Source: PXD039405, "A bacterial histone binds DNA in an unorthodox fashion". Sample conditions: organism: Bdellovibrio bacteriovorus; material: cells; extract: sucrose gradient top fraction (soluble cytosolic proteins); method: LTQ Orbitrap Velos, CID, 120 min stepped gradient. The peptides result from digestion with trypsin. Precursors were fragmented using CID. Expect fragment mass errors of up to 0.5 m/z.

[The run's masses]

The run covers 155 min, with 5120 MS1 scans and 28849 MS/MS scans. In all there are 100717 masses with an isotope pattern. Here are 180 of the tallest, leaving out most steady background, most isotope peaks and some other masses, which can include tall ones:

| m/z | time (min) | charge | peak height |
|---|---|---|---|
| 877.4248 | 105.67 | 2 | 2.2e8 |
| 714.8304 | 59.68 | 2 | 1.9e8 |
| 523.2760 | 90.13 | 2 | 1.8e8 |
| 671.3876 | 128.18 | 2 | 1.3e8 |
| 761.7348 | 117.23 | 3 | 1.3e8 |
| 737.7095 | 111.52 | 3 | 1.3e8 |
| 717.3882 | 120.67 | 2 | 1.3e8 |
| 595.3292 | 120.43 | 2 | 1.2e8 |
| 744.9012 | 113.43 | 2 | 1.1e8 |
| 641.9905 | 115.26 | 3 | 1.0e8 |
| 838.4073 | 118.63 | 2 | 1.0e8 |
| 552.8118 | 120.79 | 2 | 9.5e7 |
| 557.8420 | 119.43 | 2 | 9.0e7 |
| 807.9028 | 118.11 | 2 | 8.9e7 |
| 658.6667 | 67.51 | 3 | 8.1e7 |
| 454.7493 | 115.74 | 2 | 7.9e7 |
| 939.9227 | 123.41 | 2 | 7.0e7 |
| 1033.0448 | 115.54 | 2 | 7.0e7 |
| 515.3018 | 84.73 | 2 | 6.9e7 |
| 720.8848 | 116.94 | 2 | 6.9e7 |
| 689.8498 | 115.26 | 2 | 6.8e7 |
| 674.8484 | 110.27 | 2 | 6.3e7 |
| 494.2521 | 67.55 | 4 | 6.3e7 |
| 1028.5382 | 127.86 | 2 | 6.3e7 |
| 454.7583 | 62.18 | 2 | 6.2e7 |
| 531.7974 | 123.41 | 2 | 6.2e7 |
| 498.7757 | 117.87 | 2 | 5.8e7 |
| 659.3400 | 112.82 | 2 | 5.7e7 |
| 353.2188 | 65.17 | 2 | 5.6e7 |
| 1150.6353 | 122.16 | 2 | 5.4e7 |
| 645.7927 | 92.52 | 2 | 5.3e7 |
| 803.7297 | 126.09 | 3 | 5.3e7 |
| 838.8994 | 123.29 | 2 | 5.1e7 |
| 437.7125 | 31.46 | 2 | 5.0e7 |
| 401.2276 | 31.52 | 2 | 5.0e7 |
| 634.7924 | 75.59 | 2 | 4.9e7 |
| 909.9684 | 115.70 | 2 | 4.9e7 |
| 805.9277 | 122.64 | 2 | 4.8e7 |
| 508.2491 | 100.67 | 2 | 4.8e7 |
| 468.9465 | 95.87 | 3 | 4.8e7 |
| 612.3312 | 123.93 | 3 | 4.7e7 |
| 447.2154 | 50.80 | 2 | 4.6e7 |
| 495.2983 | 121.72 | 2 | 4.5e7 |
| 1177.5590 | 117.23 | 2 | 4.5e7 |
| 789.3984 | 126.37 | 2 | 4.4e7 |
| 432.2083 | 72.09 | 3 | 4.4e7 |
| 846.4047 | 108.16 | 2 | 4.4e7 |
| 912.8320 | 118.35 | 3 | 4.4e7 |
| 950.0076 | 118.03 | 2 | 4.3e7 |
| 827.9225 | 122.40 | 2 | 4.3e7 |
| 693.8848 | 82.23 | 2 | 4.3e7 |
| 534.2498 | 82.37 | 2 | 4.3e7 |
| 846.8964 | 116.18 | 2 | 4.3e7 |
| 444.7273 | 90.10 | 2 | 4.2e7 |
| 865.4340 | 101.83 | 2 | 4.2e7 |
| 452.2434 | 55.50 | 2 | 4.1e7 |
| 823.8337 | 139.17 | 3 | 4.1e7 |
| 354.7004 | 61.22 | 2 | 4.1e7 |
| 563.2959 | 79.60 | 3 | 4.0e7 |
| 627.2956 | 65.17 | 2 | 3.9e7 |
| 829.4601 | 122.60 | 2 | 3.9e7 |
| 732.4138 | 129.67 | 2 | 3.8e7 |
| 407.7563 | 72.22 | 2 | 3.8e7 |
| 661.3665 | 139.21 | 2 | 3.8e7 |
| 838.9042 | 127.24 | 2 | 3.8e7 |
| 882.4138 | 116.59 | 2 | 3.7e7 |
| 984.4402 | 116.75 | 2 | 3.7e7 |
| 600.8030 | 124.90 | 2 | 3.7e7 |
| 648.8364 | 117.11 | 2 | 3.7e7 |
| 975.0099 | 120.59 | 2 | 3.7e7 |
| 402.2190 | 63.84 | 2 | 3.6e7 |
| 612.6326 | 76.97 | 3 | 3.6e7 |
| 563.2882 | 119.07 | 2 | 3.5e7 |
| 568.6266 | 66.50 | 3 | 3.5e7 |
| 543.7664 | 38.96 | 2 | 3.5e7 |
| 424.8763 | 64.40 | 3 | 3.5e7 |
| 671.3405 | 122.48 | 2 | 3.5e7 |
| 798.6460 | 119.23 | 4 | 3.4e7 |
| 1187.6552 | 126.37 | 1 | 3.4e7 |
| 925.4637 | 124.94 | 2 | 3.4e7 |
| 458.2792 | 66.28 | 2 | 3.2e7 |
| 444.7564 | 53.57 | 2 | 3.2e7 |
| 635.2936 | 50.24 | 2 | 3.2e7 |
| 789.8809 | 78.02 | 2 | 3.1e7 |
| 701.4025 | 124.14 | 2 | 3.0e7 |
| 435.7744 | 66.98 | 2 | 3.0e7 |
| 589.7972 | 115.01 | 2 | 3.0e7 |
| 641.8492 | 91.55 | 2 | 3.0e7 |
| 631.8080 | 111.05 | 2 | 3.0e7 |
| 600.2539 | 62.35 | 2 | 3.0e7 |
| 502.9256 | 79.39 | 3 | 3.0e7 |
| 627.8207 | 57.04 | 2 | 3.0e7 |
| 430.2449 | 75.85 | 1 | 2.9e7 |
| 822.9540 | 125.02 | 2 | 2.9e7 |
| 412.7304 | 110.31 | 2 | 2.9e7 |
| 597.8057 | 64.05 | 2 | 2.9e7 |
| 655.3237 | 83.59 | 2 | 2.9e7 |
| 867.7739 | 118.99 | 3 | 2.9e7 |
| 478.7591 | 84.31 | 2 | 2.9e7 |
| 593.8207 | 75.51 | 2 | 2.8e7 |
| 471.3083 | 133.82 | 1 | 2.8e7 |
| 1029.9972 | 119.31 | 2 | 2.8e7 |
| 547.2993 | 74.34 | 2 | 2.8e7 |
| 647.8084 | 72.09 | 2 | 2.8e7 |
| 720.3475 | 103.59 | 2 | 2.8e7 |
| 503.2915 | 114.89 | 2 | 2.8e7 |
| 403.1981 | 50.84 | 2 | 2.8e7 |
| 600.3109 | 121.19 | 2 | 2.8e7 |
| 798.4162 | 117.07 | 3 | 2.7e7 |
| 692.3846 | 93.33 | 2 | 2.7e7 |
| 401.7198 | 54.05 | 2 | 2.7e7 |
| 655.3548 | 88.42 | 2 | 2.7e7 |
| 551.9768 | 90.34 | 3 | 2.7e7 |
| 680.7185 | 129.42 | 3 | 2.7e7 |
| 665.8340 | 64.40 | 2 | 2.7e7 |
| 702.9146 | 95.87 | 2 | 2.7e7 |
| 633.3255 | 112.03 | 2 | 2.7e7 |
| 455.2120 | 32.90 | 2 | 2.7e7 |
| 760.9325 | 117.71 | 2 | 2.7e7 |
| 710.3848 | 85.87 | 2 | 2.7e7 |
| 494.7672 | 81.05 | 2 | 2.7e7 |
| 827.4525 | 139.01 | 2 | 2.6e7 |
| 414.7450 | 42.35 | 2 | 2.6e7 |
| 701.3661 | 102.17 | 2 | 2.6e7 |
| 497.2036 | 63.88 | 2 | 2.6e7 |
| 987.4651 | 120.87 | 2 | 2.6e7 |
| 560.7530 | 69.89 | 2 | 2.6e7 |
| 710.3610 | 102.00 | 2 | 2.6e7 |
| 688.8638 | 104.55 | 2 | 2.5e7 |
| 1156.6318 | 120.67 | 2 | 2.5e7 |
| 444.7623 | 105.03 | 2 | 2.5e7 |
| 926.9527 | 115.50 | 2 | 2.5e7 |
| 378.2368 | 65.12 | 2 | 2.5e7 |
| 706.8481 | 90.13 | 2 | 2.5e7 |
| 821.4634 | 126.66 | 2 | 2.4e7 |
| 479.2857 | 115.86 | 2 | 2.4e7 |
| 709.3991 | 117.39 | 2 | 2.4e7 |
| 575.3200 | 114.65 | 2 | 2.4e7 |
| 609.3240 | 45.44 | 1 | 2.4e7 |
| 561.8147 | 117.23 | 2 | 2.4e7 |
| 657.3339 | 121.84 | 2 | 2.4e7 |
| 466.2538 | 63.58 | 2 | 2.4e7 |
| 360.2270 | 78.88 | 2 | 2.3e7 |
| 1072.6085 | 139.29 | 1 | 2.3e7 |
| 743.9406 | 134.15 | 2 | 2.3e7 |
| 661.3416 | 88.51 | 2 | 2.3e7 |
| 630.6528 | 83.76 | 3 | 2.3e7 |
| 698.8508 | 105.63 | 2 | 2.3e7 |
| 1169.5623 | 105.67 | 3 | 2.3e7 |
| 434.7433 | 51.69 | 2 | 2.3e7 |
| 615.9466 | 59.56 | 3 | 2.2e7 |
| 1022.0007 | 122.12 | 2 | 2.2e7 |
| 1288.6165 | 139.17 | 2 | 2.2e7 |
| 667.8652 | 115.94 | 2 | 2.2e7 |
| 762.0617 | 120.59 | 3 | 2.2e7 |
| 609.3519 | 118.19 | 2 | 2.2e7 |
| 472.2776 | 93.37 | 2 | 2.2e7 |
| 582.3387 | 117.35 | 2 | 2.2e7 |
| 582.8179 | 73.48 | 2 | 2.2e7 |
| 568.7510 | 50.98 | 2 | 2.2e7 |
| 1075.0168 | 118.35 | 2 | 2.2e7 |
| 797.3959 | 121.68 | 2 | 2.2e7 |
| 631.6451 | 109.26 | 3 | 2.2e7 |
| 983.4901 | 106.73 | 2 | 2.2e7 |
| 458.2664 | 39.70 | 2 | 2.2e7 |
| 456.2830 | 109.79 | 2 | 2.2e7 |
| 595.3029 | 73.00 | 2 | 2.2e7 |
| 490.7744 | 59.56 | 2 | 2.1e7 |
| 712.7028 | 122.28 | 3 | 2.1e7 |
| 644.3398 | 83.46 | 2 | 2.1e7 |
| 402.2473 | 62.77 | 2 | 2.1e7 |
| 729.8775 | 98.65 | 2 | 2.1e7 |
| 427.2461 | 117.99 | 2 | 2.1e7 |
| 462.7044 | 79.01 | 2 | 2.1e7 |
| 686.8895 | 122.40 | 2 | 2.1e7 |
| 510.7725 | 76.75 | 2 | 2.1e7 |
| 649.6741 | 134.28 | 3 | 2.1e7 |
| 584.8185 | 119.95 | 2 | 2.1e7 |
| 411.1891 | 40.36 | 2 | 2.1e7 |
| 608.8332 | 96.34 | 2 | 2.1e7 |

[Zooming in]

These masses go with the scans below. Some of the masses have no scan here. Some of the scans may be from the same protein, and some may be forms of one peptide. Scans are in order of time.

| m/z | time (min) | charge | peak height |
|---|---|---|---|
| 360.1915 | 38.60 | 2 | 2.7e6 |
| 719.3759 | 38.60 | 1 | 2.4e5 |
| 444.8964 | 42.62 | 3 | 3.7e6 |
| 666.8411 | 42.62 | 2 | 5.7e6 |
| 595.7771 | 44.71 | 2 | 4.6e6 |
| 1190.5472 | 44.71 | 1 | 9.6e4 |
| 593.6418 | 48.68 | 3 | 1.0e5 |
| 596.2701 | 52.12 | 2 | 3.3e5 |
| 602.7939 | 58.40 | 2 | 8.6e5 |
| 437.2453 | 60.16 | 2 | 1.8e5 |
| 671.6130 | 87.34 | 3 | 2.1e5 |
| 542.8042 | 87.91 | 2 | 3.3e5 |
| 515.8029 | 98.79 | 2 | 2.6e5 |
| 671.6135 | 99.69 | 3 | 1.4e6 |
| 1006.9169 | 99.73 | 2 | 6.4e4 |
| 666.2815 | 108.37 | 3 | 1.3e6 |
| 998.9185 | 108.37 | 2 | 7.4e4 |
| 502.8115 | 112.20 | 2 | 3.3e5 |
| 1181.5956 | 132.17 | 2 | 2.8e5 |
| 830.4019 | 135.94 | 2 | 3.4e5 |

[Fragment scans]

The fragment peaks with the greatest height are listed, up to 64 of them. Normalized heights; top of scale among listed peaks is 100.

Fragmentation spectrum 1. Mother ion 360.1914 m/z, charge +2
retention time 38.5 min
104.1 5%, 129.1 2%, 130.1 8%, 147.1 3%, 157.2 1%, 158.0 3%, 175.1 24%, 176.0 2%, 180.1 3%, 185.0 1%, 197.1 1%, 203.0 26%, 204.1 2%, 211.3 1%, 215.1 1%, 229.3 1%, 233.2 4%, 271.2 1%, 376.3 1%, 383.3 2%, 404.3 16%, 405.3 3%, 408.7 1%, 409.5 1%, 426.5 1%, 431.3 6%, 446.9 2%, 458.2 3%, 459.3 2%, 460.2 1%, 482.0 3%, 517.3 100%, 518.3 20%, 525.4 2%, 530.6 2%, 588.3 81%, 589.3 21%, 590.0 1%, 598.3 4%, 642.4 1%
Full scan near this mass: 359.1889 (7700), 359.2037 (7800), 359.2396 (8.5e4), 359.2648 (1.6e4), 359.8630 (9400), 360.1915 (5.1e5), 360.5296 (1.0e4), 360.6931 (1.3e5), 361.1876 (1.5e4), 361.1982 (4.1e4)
ID: MAIDAAK
Reliability: 0.99
Lower-ranked matches: none found
Source protein: Probable transcriptional regulatory protein Bd1964 (Bd1964, P62033)
Fragment annotation: y1 147.1, y4 404.3, y5 517.3, y6 588.3, b2 203.0, b4 431.3, y1-18 129.1, y1-17 130.1, a2 175.1, y4 13C 405.3, y5 13C 518.3, y6 13C 589.3

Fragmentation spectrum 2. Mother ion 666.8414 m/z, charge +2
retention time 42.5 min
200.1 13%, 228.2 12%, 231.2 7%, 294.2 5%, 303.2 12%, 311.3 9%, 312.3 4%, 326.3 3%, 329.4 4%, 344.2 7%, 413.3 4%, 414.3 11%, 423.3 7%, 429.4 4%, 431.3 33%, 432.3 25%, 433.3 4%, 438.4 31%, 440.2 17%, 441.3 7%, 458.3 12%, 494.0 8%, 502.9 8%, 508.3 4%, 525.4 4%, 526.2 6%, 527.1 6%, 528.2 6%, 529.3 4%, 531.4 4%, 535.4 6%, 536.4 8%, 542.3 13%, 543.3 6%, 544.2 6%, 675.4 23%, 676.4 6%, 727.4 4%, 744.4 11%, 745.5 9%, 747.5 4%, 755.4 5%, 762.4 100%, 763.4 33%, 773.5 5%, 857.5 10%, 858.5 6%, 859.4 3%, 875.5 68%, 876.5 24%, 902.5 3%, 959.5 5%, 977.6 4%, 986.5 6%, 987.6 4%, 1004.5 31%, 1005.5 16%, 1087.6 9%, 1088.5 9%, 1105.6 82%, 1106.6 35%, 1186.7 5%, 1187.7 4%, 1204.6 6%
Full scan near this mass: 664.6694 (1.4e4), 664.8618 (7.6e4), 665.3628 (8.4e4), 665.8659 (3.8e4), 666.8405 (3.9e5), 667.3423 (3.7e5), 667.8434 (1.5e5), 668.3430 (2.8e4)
ID: NITELSDEQRK
Reliability: 0.99
Lower-ranked matches: none found
Source protein: Probable transcriptional regulatory protein Bd1964 (Bd1964, P62033)
Fragment annotation: y2 303.2, y3 431.3, y5 675.4, y6 762.4, y7 875.5, y7^2 438.4, y8 1004.5, y8^2 502.9, y9 1105.6, b2 228.2, b4 458.3, b7 773.5, b8 902.5, b10 1186.7, y3-18 413.3, y3-17 414.3, y4-18 542.3, y6-18 744.4, y7-18 857.5, y8-18 986.5, y8-18^2 494.0, y9-18 1087.6, y9-17 1088.5, b3-18 311.3, b4-18 440.2, b7-18 755.4, a2 200.1, y5 13C 676.4, y6 13C 763.4, y7 13C 876.5, y8 13C 1005.5, y9 13C 1106.6, b10 13C 1187.7

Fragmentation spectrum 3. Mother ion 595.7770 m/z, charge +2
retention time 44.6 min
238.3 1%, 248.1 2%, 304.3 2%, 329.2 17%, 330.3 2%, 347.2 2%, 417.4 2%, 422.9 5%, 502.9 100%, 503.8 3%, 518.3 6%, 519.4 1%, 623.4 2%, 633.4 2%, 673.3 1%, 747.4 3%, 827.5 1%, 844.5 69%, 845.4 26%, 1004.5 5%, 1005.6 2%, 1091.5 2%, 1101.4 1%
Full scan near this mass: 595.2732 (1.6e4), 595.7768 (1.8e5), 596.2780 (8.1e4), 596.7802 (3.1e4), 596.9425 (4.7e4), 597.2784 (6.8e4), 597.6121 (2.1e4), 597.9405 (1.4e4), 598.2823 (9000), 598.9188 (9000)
ID: VSC[+57.0215]PNDTIER
Reliability: 0.99
Lower-ranked matches: none found
Source protein: Probable transcriptional regulatory protein Bd1964 (Bd1964, P62033)
Fragment annotation: y2 304.3, y3 417.4, y4 518.3, y5 633.4, y6 747.4, y7 844.5, y7^2 422.9, y8 1004.5, y8^2 502.9, b3 347.2, b6 673.3, b3-18 329.2, y4 13C 519.4, y7 13C 845.4, y8 13C 1005.6

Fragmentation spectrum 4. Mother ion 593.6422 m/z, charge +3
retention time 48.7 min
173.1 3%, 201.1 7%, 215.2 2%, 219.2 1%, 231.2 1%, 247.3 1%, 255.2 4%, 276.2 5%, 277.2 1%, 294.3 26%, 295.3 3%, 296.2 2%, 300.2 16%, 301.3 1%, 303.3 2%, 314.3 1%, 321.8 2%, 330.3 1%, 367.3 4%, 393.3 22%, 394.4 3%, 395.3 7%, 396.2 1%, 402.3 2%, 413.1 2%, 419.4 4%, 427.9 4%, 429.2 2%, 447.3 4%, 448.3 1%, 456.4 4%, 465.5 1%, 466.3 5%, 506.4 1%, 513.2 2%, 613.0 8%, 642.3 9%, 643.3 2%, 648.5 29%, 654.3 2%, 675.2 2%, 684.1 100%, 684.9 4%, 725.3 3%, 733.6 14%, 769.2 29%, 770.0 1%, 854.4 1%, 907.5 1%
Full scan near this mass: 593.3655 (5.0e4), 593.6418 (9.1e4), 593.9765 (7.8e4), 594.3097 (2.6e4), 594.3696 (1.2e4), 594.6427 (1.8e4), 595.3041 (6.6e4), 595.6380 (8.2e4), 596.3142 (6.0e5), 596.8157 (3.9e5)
ID: EIAVAAK[+57.0215]AGGPDPNANAR
Reliability: 0.65
Lower-ranked matches: none found
Source protein: Probable transcriptional regulatory protein Bd1964 (Bd1964, P62033), if the peptide is right
Fragment annotation: y6 642.3, y6^2 321.8, y8^2 427.9, y12^2 613.0, y13^2 648.5, y14^2 684.1, y15^2 733.6, y16^2 769.2, y9-18^2 447.3, b4-18 395.3, b5-18 466.3, b4-18 13C 396.2, y6 13C 643.3

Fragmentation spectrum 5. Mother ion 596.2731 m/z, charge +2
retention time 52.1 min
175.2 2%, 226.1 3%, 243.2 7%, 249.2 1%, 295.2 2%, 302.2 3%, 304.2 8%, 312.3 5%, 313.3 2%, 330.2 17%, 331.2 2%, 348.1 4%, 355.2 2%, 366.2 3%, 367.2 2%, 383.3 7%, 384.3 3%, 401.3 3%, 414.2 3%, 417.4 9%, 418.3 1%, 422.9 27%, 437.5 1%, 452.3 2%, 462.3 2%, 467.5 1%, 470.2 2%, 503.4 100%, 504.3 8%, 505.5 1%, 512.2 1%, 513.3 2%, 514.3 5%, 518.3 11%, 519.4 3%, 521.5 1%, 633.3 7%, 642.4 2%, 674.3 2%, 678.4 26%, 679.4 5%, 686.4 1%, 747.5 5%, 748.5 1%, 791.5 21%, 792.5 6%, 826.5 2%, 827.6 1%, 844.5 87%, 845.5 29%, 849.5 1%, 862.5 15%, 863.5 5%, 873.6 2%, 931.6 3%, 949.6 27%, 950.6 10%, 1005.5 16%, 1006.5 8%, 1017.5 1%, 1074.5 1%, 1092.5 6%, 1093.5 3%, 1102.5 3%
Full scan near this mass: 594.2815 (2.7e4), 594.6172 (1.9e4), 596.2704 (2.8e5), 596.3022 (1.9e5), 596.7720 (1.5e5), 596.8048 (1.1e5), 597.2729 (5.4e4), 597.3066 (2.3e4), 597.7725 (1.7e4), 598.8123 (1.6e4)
Compared with scan 3, this peptide measures about 0.99 Da heavier. The peaks in common include that scan's y2, y3, y4, y5 and y8^2.
ID: VSC[+57.0215]PN[+0.9840]DTIER
Reliability: 0.80
Lower-ranked matches: none found
Source protein: Probable transcriptional regulatory protein Bd1964 (Bd1964, P62033), if the peptide is right
Fragment annotation: y1 175.2, y2 304.2, y3 417.4, y4 518.3, y5 633.3, y8 1005.5, y8^2 503.4, y9 1092.5, b6 674.3, b9 1017.5, y7-18^2 414.2, y3 13C 418.3, y4 13C 519.4, y8 13C 1006.5, y9 13C 1093.5

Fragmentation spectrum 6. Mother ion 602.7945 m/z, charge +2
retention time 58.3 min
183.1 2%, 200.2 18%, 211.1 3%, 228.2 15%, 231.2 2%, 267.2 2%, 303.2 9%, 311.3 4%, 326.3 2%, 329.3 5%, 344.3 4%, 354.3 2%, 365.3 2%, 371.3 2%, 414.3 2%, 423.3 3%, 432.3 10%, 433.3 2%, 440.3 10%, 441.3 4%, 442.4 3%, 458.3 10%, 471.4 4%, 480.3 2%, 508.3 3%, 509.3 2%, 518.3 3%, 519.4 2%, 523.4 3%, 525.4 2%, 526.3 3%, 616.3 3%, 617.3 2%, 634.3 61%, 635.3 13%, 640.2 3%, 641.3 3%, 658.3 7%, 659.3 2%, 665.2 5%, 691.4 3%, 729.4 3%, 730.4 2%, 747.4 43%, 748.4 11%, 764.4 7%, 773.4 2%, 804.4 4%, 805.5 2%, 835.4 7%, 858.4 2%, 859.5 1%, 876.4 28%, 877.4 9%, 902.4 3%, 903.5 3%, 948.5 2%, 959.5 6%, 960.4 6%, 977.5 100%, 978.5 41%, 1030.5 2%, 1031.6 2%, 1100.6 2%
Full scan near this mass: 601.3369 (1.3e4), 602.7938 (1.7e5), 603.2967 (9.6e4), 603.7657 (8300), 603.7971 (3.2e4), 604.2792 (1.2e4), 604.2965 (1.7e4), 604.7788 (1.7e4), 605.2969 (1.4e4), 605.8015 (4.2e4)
Relative to scan 2, this peptide measures about 128.09 Da lighter. Recurring here: scan 2's b2, b4, b7 and b8. Shifted by that mass: scan 2's y3 to 303.2 (y2 here), y6 to 634.3 (y5 here), y7 to 747.4 (y6 here), y8 to 876.4 (y7 here), y9 to 977.5 (y8 here).
ID: NITELSDEQR
Reliability: 0.99
Lower-ranked matches: none found
Source protein: Probable transcriptional regulatory protein Bd1964 (Bd1964, P62033)
Fragment annotation: y2 303.2, y3 432.3, y5 634.3, y6 747.4, y7 876.4, y8 977.5, b2 228.2, b3 329.3, b4 458.3, b6 658.3, b7 773.4, b8 902.4, b9 1030.5, y3-18 414.3, y5-18 616.3, y6-18 729.4, y7-18 858.4, y8-18 959.5, b2-17 211.1, b3-18 311.3, b4-18 440.3, b6-17 641.3, a2 200.2, y3 13C 433.3, y5 13C 635.3, b6 13C 659.3, y6 13C 748.4, y7 13C 877.4, y8 13C 978.5, b9 13C 1031.6

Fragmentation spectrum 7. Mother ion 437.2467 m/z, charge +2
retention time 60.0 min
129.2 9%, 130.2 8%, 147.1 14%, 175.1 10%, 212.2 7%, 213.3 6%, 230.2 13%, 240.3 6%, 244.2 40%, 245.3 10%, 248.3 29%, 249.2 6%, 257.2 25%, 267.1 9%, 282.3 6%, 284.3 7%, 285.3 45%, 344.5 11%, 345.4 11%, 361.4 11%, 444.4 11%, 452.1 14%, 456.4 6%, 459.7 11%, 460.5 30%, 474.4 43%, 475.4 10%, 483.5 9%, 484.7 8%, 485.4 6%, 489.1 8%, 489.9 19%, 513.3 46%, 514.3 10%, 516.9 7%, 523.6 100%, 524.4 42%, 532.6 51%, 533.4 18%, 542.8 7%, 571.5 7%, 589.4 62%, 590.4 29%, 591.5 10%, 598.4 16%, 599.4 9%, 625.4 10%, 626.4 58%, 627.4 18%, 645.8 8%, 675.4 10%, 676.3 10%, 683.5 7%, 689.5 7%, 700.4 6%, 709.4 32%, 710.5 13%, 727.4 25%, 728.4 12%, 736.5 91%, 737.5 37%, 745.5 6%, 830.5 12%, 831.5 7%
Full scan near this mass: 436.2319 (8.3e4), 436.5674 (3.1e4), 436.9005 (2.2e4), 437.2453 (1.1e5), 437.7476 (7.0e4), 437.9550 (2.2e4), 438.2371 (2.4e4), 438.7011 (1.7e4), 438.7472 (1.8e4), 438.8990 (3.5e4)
ID: HFDLLTK
Reliability: 0.50
Lower-ranked matches: HFDILTK (confidence 0.50)
Source protein: EVE domain-containing protein (Bd1315, Q6MNE3)
Fragment annotation (top candidate): y1 147.1, y2 248.3, y3 361.4, y4 474.4, y5 589.4, y6 736.5, b2 285.3, b4 513.3, b5 626.4, b6 727.4, y1-18 129.2, y2-18 230.2, y4-18 456.4, y5-18 571.5, b2-18 267.1, b6-18 709.4, a2 257.2, a4 485.4, a5 598.4, y4 13C 475.4, b4 13C 514.3, y5 13C 590.4, b5 13C 627.4, b6-18 13C 710.5, b6 13C 728.4, y6 13C 737.5

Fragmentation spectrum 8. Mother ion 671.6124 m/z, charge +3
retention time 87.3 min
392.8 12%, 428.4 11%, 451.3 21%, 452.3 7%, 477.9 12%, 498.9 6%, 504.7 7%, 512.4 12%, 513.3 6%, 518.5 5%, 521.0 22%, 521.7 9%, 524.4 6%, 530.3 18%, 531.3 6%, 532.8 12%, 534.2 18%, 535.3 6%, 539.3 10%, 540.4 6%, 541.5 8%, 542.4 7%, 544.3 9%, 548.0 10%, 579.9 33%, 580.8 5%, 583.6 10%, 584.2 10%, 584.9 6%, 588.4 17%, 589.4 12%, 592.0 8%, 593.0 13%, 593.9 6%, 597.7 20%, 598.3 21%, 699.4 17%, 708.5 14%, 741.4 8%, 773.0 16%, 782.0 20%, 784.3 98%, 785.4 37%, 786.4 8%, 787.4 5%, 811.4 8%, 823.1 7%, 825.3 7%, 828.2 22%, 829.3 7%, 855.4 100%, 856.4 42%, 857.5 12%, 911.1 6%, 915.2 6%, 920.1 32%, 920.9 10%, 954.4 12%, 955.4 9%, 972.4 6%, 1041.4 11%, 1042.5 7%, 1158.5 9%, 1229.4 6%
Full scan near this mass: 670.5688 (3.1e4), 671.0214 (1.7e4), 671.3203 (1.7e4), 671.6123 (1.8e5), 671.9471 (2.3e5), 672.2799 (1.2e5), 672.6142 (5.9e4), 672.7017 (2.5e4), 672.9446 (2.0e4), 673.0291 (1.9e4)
ID: SHDGNMGESGSVAWM[+15.9949]FER
Reliability: 0.99
Lower-ranked matches: none found
Source protein: Probable transcriptional regulatory protein Bd1964 (Bd1964, P62033)
Fragment annotation: y3 451.3, y4 598.3, y5 784.3, y5^2 392.8, y6 855.4, y6^2 428.4, y7 954.4, b8 828.2, b9 915.2, b10 972.4, b11^2 530.3, b12 1158.5, b12^2 579.9, b13 1229.4, b14^2 708.5, b15^2 782.0, b17^2 920.1, b15-18^2 773.0, y7^2 or b10-18^2 477.9, b14-18^2 or b7 699.4, y8 or b11-18 1041.4, y3 13C 452.3, y5 13C 785.4, b8 13C 829.3, y6 13C 856.4, y7 13C 955.4

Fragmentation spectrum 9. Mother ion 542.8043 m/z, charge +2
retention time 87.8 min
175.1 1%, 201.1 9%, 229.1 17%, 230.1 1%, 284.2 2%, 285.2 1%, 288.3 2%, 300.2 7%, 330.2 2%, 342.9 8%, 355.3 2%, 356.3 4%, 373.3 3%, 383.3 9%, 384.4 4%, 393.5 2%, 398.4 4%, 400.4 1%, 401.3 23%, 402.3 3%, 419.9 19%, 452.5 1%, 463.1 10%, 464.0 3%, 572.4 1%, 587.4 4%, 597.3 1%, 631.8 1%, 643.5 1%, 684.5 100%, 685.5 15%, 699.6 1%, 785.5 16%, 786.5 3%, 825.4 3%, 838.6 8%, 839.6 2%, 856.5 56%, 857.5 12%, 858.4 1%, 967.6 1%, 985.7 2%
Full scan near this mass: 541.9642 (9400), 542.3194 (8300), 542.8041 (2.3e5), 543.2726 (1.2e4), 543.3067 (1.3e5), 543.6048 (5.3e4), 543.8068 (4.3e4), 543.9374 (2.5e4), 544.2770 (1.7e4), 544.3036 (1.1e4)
ID: VEATPADILR
Reliability: 0.99
Lower-ranked matches: none found
Source protein: NAD-dependent malic enzyme (maeA, Q6MJE4)
Fragment annotation: y1 175.1, y2 288.3, y5 587.4, y6 684.5, y6^2 342.9, y7 785.5, y8 856.5, b2 229.1, b3 300.2, y8-18 838.6, y8-18^2 419.9, a2 201.1, a4 373.3, y3-18 or b4-18 383.3, y3 or b4 401.3, y6 13C 685.5, y7 13C 786.5, y8 13C 857.5

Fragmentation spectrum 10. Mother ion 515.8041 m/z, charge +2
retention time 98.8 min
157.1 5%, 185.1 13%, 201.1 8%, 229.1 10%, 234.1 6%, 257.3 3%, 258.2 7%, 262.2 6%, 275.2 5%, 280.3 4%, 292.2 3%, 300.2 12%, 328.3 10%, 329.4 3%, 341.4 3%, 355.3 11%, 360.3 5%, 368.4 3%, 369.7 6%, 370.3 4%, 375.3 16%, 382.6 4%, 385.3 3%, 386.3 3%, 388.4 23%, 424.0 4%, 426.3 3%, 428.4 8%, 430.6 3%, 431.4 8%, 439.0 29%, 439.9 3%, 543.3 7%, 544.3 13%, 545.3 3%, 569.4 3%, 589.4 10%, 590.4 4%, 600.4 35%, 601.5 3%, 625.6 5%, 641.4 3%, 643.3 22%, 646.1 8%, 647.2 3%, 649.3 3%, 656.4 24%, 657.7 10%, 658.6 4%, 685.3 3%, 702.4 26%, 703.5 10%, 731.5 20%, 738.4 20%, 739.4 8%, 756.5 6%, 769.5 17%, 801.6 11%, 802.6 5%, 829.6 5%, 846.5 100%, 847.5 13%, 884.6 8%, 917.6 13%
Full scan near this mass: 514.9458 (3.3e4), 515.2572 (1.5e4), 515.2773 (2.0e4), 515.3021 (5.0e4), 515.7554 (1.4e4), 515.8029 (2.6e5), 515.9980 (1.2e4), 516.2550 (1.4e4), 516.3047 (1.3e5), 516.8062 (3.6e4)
ID: LADMLVLQK
Reliability: 0.99
Lower-ranked matches: none found
Source protein: EVE domain-containing protein (Bd1315, Q6MNE3)
Fragment annotation: y2 275.2, y3 388.4, y5 600.4, y6 731.5, y7 846.5, y8 917.6, b2 185.1, b3 300.2, b4 431.4, b5 544.3, b6 643.3, b7 756.5, b8 884.6, y2-18 257.3, y2-17 258.2, y3-18 370.3, y7-17 829.6, b7-18 738.4, a2 157.1, b5 13C 545.3, y5 13C 601.5, b7-18 13C 739.4, y7 13C 847.5

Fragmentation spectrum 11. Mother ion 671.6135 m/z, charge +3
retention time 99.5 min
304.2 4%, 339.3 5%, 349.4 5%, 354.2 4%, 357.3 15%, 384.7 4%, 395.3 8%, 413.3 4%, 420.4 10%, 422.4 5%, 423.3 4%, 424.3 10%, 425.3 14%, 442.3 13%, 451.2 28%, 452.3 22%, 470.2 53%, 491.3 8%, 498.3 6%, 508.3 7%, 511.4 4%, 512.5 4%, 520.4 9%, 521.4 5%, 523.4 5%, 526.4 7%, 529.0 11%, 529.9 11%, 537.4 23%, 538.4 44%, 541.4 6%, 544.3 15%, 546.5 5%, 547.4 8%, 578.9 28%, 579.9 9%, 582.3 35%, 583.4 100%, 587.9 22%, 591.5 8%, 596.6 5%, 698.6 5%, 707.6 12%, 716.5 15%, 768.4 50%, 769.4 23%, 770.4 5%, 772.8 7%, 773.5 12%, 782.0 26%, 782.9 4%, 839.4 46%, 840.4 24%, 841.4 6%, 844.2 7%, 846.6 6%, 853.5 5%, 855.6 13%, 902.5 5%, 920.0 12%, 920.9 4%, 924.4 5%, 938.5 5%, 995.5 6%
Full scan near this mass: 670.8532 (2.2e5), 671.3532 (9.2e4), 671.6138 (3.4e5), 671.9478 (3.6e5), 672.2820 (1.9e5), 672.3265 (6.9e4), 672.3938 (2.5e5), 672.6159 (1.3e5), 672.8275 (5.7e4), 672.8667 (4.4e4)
Same precursor as scan 8, but 12 min later. A modification may sit on another residue here, which would move the fragments between the two sites. Shared peaks include that scan's b15^2, b17^2 and y3.
ID: SHDGNM[+15.9949]GESGSVAWMFER
Reliability: 0.99
Lower-ranked matches: none found
Source protein: Probable transcriptional regulatory protein Bd1964 (Bd1964, P62033)
Fragment annotation: y2 304.2, y3 451.2, y4 582.3, y5 768.4, y6 839.4, y6^2 420.4, y7 938.5, b5 511.4, b8 844.2, b11^2 538.4, b12^2 587.9, b14^2 716.5, b15^2 782.0, b16^2 855.6, b17^2 920.0, b12-18^2 578.9, b14-18^2 707.6, y5 13C 769.4, y6 13C 840.4

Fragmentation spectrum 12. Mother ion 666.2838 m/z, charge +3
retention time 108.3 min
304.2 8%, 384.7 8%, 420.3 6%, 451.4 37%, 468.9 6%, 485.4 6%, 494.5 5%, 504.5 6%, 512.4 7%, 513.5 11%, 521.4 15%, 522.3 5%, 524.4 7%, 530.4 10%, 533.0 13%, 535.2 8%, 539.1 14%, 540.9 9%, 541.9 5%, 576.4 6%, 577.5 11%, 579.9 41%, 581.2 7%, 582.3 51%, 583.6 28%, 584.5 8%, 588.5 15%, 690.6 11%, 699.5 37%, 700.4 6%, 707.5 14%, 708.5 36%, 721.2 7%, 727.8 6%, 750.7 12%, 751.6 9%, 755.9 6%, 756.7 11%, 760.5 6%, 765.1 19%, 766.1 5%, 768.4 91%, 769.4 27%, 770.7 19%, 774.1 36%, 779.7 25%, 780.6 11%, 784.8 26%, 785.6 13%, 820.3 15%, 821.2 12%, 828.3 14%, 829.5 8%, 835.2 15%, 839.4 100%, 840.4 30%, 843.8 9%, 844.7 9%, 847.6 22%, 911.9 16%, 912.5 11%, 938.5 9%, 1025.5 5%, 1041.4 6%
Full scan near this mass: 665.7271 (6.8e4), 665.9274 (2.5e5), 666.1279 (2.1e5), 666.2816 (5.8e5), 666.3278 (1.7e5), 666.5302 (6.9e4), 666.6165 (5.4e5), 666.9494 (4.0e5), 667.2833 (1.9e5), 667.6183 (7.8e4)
Against scan 8, the neutral mass is about 15.99 Da lighter. The peaks in common include scan 8's b8, b11^2, b12^2, b14^2 and y3. Moved by the same mass, divided by the ion's charge: scan 8's b15^2 to 774.1, b17^2 to 911.9, y4 to 582.3, y5 to 768.4, y6 to 839.4.
ID: SHDGNMGESGSVAWMFER
Reliability: 0.99
Lower-ranked matches: none found
Source protein: Probable transcriptional regulatory protein Bd1964 (Bd1964, P62033)
Fragment annotation: y2 304.2, y3 451.4, y4 582.3, y5 768.4, y6 839.4, y6^2 420.3, y7 938.5, y8 1025.5, y8^2 513.5, b8 828.3, b11^2 530.4, b12^2 579.9, b14^2 708.5, b15^2 774.1, b16^2 847.6, b17^2 911.9, y9-18^2 533.0, y10-18^2 576.4, b11-18 1041.4, b11-18^2 521.4, b14-18^2 699.5, y5 13C 769.4, y6 13C 840.4

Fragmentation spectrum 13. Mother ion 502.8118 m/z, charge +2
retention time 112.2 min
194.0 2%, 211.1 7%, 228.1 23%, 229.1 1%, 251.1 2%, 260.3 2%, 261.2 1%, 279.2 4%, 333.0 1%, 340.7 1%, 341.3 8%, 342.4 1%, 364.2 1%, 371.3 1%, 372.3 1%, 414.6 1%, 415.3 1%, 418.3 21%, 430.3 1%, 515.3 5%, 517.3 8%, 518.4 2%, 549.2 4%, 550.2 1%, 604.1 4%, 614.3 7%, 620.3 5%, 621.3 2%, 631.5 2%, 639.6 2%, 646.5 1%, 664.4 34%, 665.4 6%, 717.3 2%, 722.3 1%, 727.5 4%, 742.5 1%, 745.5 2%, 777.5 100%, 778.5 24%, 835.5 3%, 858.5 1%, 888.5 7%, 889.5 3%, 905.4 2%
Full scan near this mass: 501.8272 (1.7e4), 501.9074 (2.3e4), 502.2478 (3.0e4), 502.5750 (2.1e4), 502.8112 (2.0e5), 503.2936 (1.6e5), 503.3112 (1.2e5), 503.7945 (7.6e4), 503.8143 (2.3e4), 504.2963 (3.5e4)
ID: VQLFSGIIK
Reliability: 0.90
Lower-ranked matches: none found
Fragment annotation: y2 260.3, y5 517.3, y6 664.4, y7 777.5, y8 905.4, b2 228.1, b3 341.3, y8-17 888.5, b2-17 211.1, b6-18 614.3, b7-18 727.5, y5 13C 518.4, y6 13C 665.4, y7 13C 778.5, y8-17 13C 889.5

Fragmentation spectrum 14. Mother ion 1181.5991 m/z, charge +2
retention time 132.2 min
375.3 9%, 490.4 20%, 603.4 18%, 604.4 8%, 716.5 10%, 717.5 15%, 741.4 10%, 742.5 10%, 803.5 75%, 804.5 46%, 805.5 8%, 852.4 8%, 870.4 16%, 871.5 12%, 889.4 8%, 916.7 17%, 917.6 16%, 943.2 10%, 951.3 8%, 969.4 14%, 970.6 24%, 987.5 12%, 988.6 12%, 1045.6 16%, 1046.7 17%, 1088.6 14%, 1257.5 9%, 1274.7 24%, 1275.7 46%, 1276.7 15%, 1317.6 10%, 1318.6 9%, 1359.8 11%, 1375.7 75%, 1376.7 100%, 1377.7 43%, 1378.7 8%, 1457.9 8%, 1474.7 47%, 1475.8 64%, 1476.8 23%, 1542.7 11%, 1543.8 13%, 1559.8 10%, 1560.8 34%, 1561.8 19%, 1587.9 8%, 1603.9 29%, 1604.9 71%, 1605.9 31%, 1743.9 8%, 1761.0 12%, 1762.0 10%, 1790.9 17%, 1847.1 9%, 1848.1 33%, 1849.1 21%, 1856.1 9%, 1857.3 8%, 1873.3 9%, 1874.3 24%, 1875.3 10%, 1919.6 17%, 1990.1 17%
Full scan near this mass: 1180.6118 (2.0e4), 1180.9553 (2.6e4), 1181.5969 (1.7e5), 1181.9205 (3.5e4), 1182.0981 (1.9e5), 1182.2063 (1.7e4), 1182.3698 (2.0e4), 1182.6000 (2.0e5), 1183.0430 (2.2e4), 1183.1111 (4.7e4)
ID: TETLAGWEVTNDEISLLDTVR
Reliability: 0.99
Lower-ranked matches: none found
Source protein: NAD-dependent malic enzyme (maeA, Q6MJE4)
Fragment annotation: y3 375.3, y4 490.4, y5 603.4, y6 716.5, y7 803.5, y8 916.7, y9 1045.6, y11 1274.7, y12 1375.7, y13 1474.7, y14 1603.9, b9 987.5, b10 1088.6, b12 1317.6, b14 1559.8, y17-17^2 951.3, b7-18 741.4, b8-18 870.4, b9-18 969.4, b14-17 1542.7, y5 13C 604.4, y7 13C 804.5, b8-18 13C 871.5, b12 13C 1318.6, b14-17 13C 1543.8

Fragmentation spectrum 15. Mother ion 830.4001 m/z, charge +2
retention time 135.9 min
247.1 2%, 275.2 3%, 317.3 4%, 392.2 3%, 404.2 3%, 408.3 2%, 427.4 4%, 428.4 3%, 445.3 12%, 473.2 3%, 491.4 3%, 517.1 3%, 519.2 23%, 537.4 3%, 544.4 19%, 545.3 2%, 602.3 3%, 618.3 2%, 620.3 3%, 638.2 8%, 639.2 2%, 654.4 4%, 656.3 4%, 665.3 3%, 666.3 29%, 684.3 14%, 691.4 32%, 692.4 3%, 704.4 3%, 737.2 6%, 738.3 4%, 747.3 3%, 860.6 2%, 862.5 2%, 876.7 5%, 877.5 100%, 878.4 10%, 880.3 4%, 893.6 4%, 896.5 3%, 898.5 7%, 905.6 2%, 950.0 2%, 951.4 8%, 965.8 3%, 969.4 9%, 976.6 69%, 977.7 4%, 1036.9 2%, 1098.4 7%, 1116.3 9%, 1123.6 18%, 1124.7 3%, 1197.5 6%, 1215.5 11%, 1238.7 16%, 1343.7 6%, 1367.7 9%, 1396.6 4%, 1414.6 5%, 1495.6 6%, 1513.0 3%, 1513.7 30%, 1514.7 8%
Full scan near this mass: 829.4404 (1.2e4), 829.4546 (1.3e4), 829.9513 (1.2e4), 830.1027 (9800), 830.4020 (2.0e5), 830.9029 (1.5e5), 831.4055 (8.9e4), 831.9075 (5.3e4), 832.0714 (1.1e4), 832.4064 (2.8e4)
ID: EYEDFVDAFVQAVK
Reliability: 0.99
Lower-ranked matches: none found
Source protein: NAD-dependent malic enzyme (maeA, Q6MJE4)
Fragment annotation: y3 317.3, y4 445.3, y5 544.4, y6 691.4, y8 877.5, y9 976.6, y10 1123.6, y11 1238.7, y12 1367.7, b5 684.3, b7 898.5, b8 969.4, b9 1116.3, b10 1215.5, b11 1343.7, b12 1414.6, b13 1513.7, b2-18 275.2, b3-18 404.2, b4-18 519.2, b5-18 666.3, b7-18 880.3, b8-18 951.4, b10-18 1197.5, b12-18 1396.6, b13-18 1495.6, a5 656.3, y5 13C 545.3, y6 13C 692.4, y8 13C 878.4, y9 13C 977.7, y10 13C 1124.7, b13 13C 1514.7

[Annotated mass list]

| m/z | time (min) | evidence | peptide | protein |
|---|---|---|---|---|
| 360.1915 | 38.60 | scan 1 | MAIDAAK | Bd1964 |
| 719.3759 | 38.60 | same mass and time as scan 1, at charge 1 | MAIDAAK | Bd1964 |
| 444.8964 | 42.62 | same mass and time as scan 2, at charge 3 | NITELSDEQRK | Bd1964 |
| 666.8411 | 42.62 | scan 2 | NITELSDEQRK | Bd1964 |
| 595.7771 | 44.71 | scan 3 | VSC[+57.0215]PNDTIER | Bd1964 |
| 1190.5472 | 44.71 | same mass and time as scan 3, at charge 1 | VSC[+57.0215]PNDTIER | Bd1964 |
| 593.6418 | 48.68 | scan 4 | EIAVAAK[+57.0215]AGGPDPNANAR (uncertain) | Bd1964, if the peptide is right |
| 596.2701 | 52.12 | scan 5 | VSC[+57.0215]PN[+0.9840]DTIER (uncertain) | Bd1964, if the peptide is right |
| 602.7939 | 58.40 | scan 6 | NITELSDEQR | Bd1964 |
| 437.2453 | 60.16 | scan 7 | HFDLLTK (I or L uncertain) | EVE domain-containing protein (Q6MNE3) |
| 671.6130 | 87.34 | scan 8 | SHDGNMGESGSVAWM[+15.9949]FER | Bd1964 |
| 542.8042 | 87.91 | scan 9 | VEATPADILR | maeA |
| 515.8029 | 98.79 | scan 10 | LADMLVLQK | EVE domain-containing protein (Q6MNE3) |
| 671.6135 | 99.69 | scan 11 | SHDGNM[+15.9949]GESGSVAWMFER | Bd1964 |
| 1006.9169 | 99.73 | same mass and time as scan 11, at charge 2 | SHDGNM[+15.9949]GESGSVAWMFER | Bd1964 |
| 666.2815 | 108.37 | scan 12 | SHDGNMGESGSVAWMFER | Bd1964 |
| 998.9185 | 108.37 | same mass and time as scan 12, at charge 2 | SHDGNMGESGSVAWMFER | Bd1964 |
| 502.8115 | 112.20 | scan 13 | VQLFSGIIK | - |
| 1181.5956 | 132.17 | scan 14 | TETLAGWEVTNDEISLLDTVR | maeA |
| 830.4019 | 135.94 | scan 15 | EYEDFVDAFVQAVK | maeA |

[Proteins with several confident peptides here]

- Scans 1, 2, 3, 6, 8, 11 and 12: 5 peptides of Probable transcriptional regulatory protein Bd1964 (Bd1964, P62033). These scans cover residues 47-53, 55-64, 116-133 and 200-210 of its 232 residues. Scans 4 and 5 may belong here too.
- Scans 7 and 10: 2 peptides of EVE domain-containing protein (Bd1315, Q6MNE3). These scans cover residues 121-129 and 142-148 of its 152 residues.
- Scans 9, 14 and 15: 3 peptides of NAD-dependent malic enzyme (maeA, Q6MJE4). These scans cover residues 222-235, 359-379 and 423-432 of its 565 residues.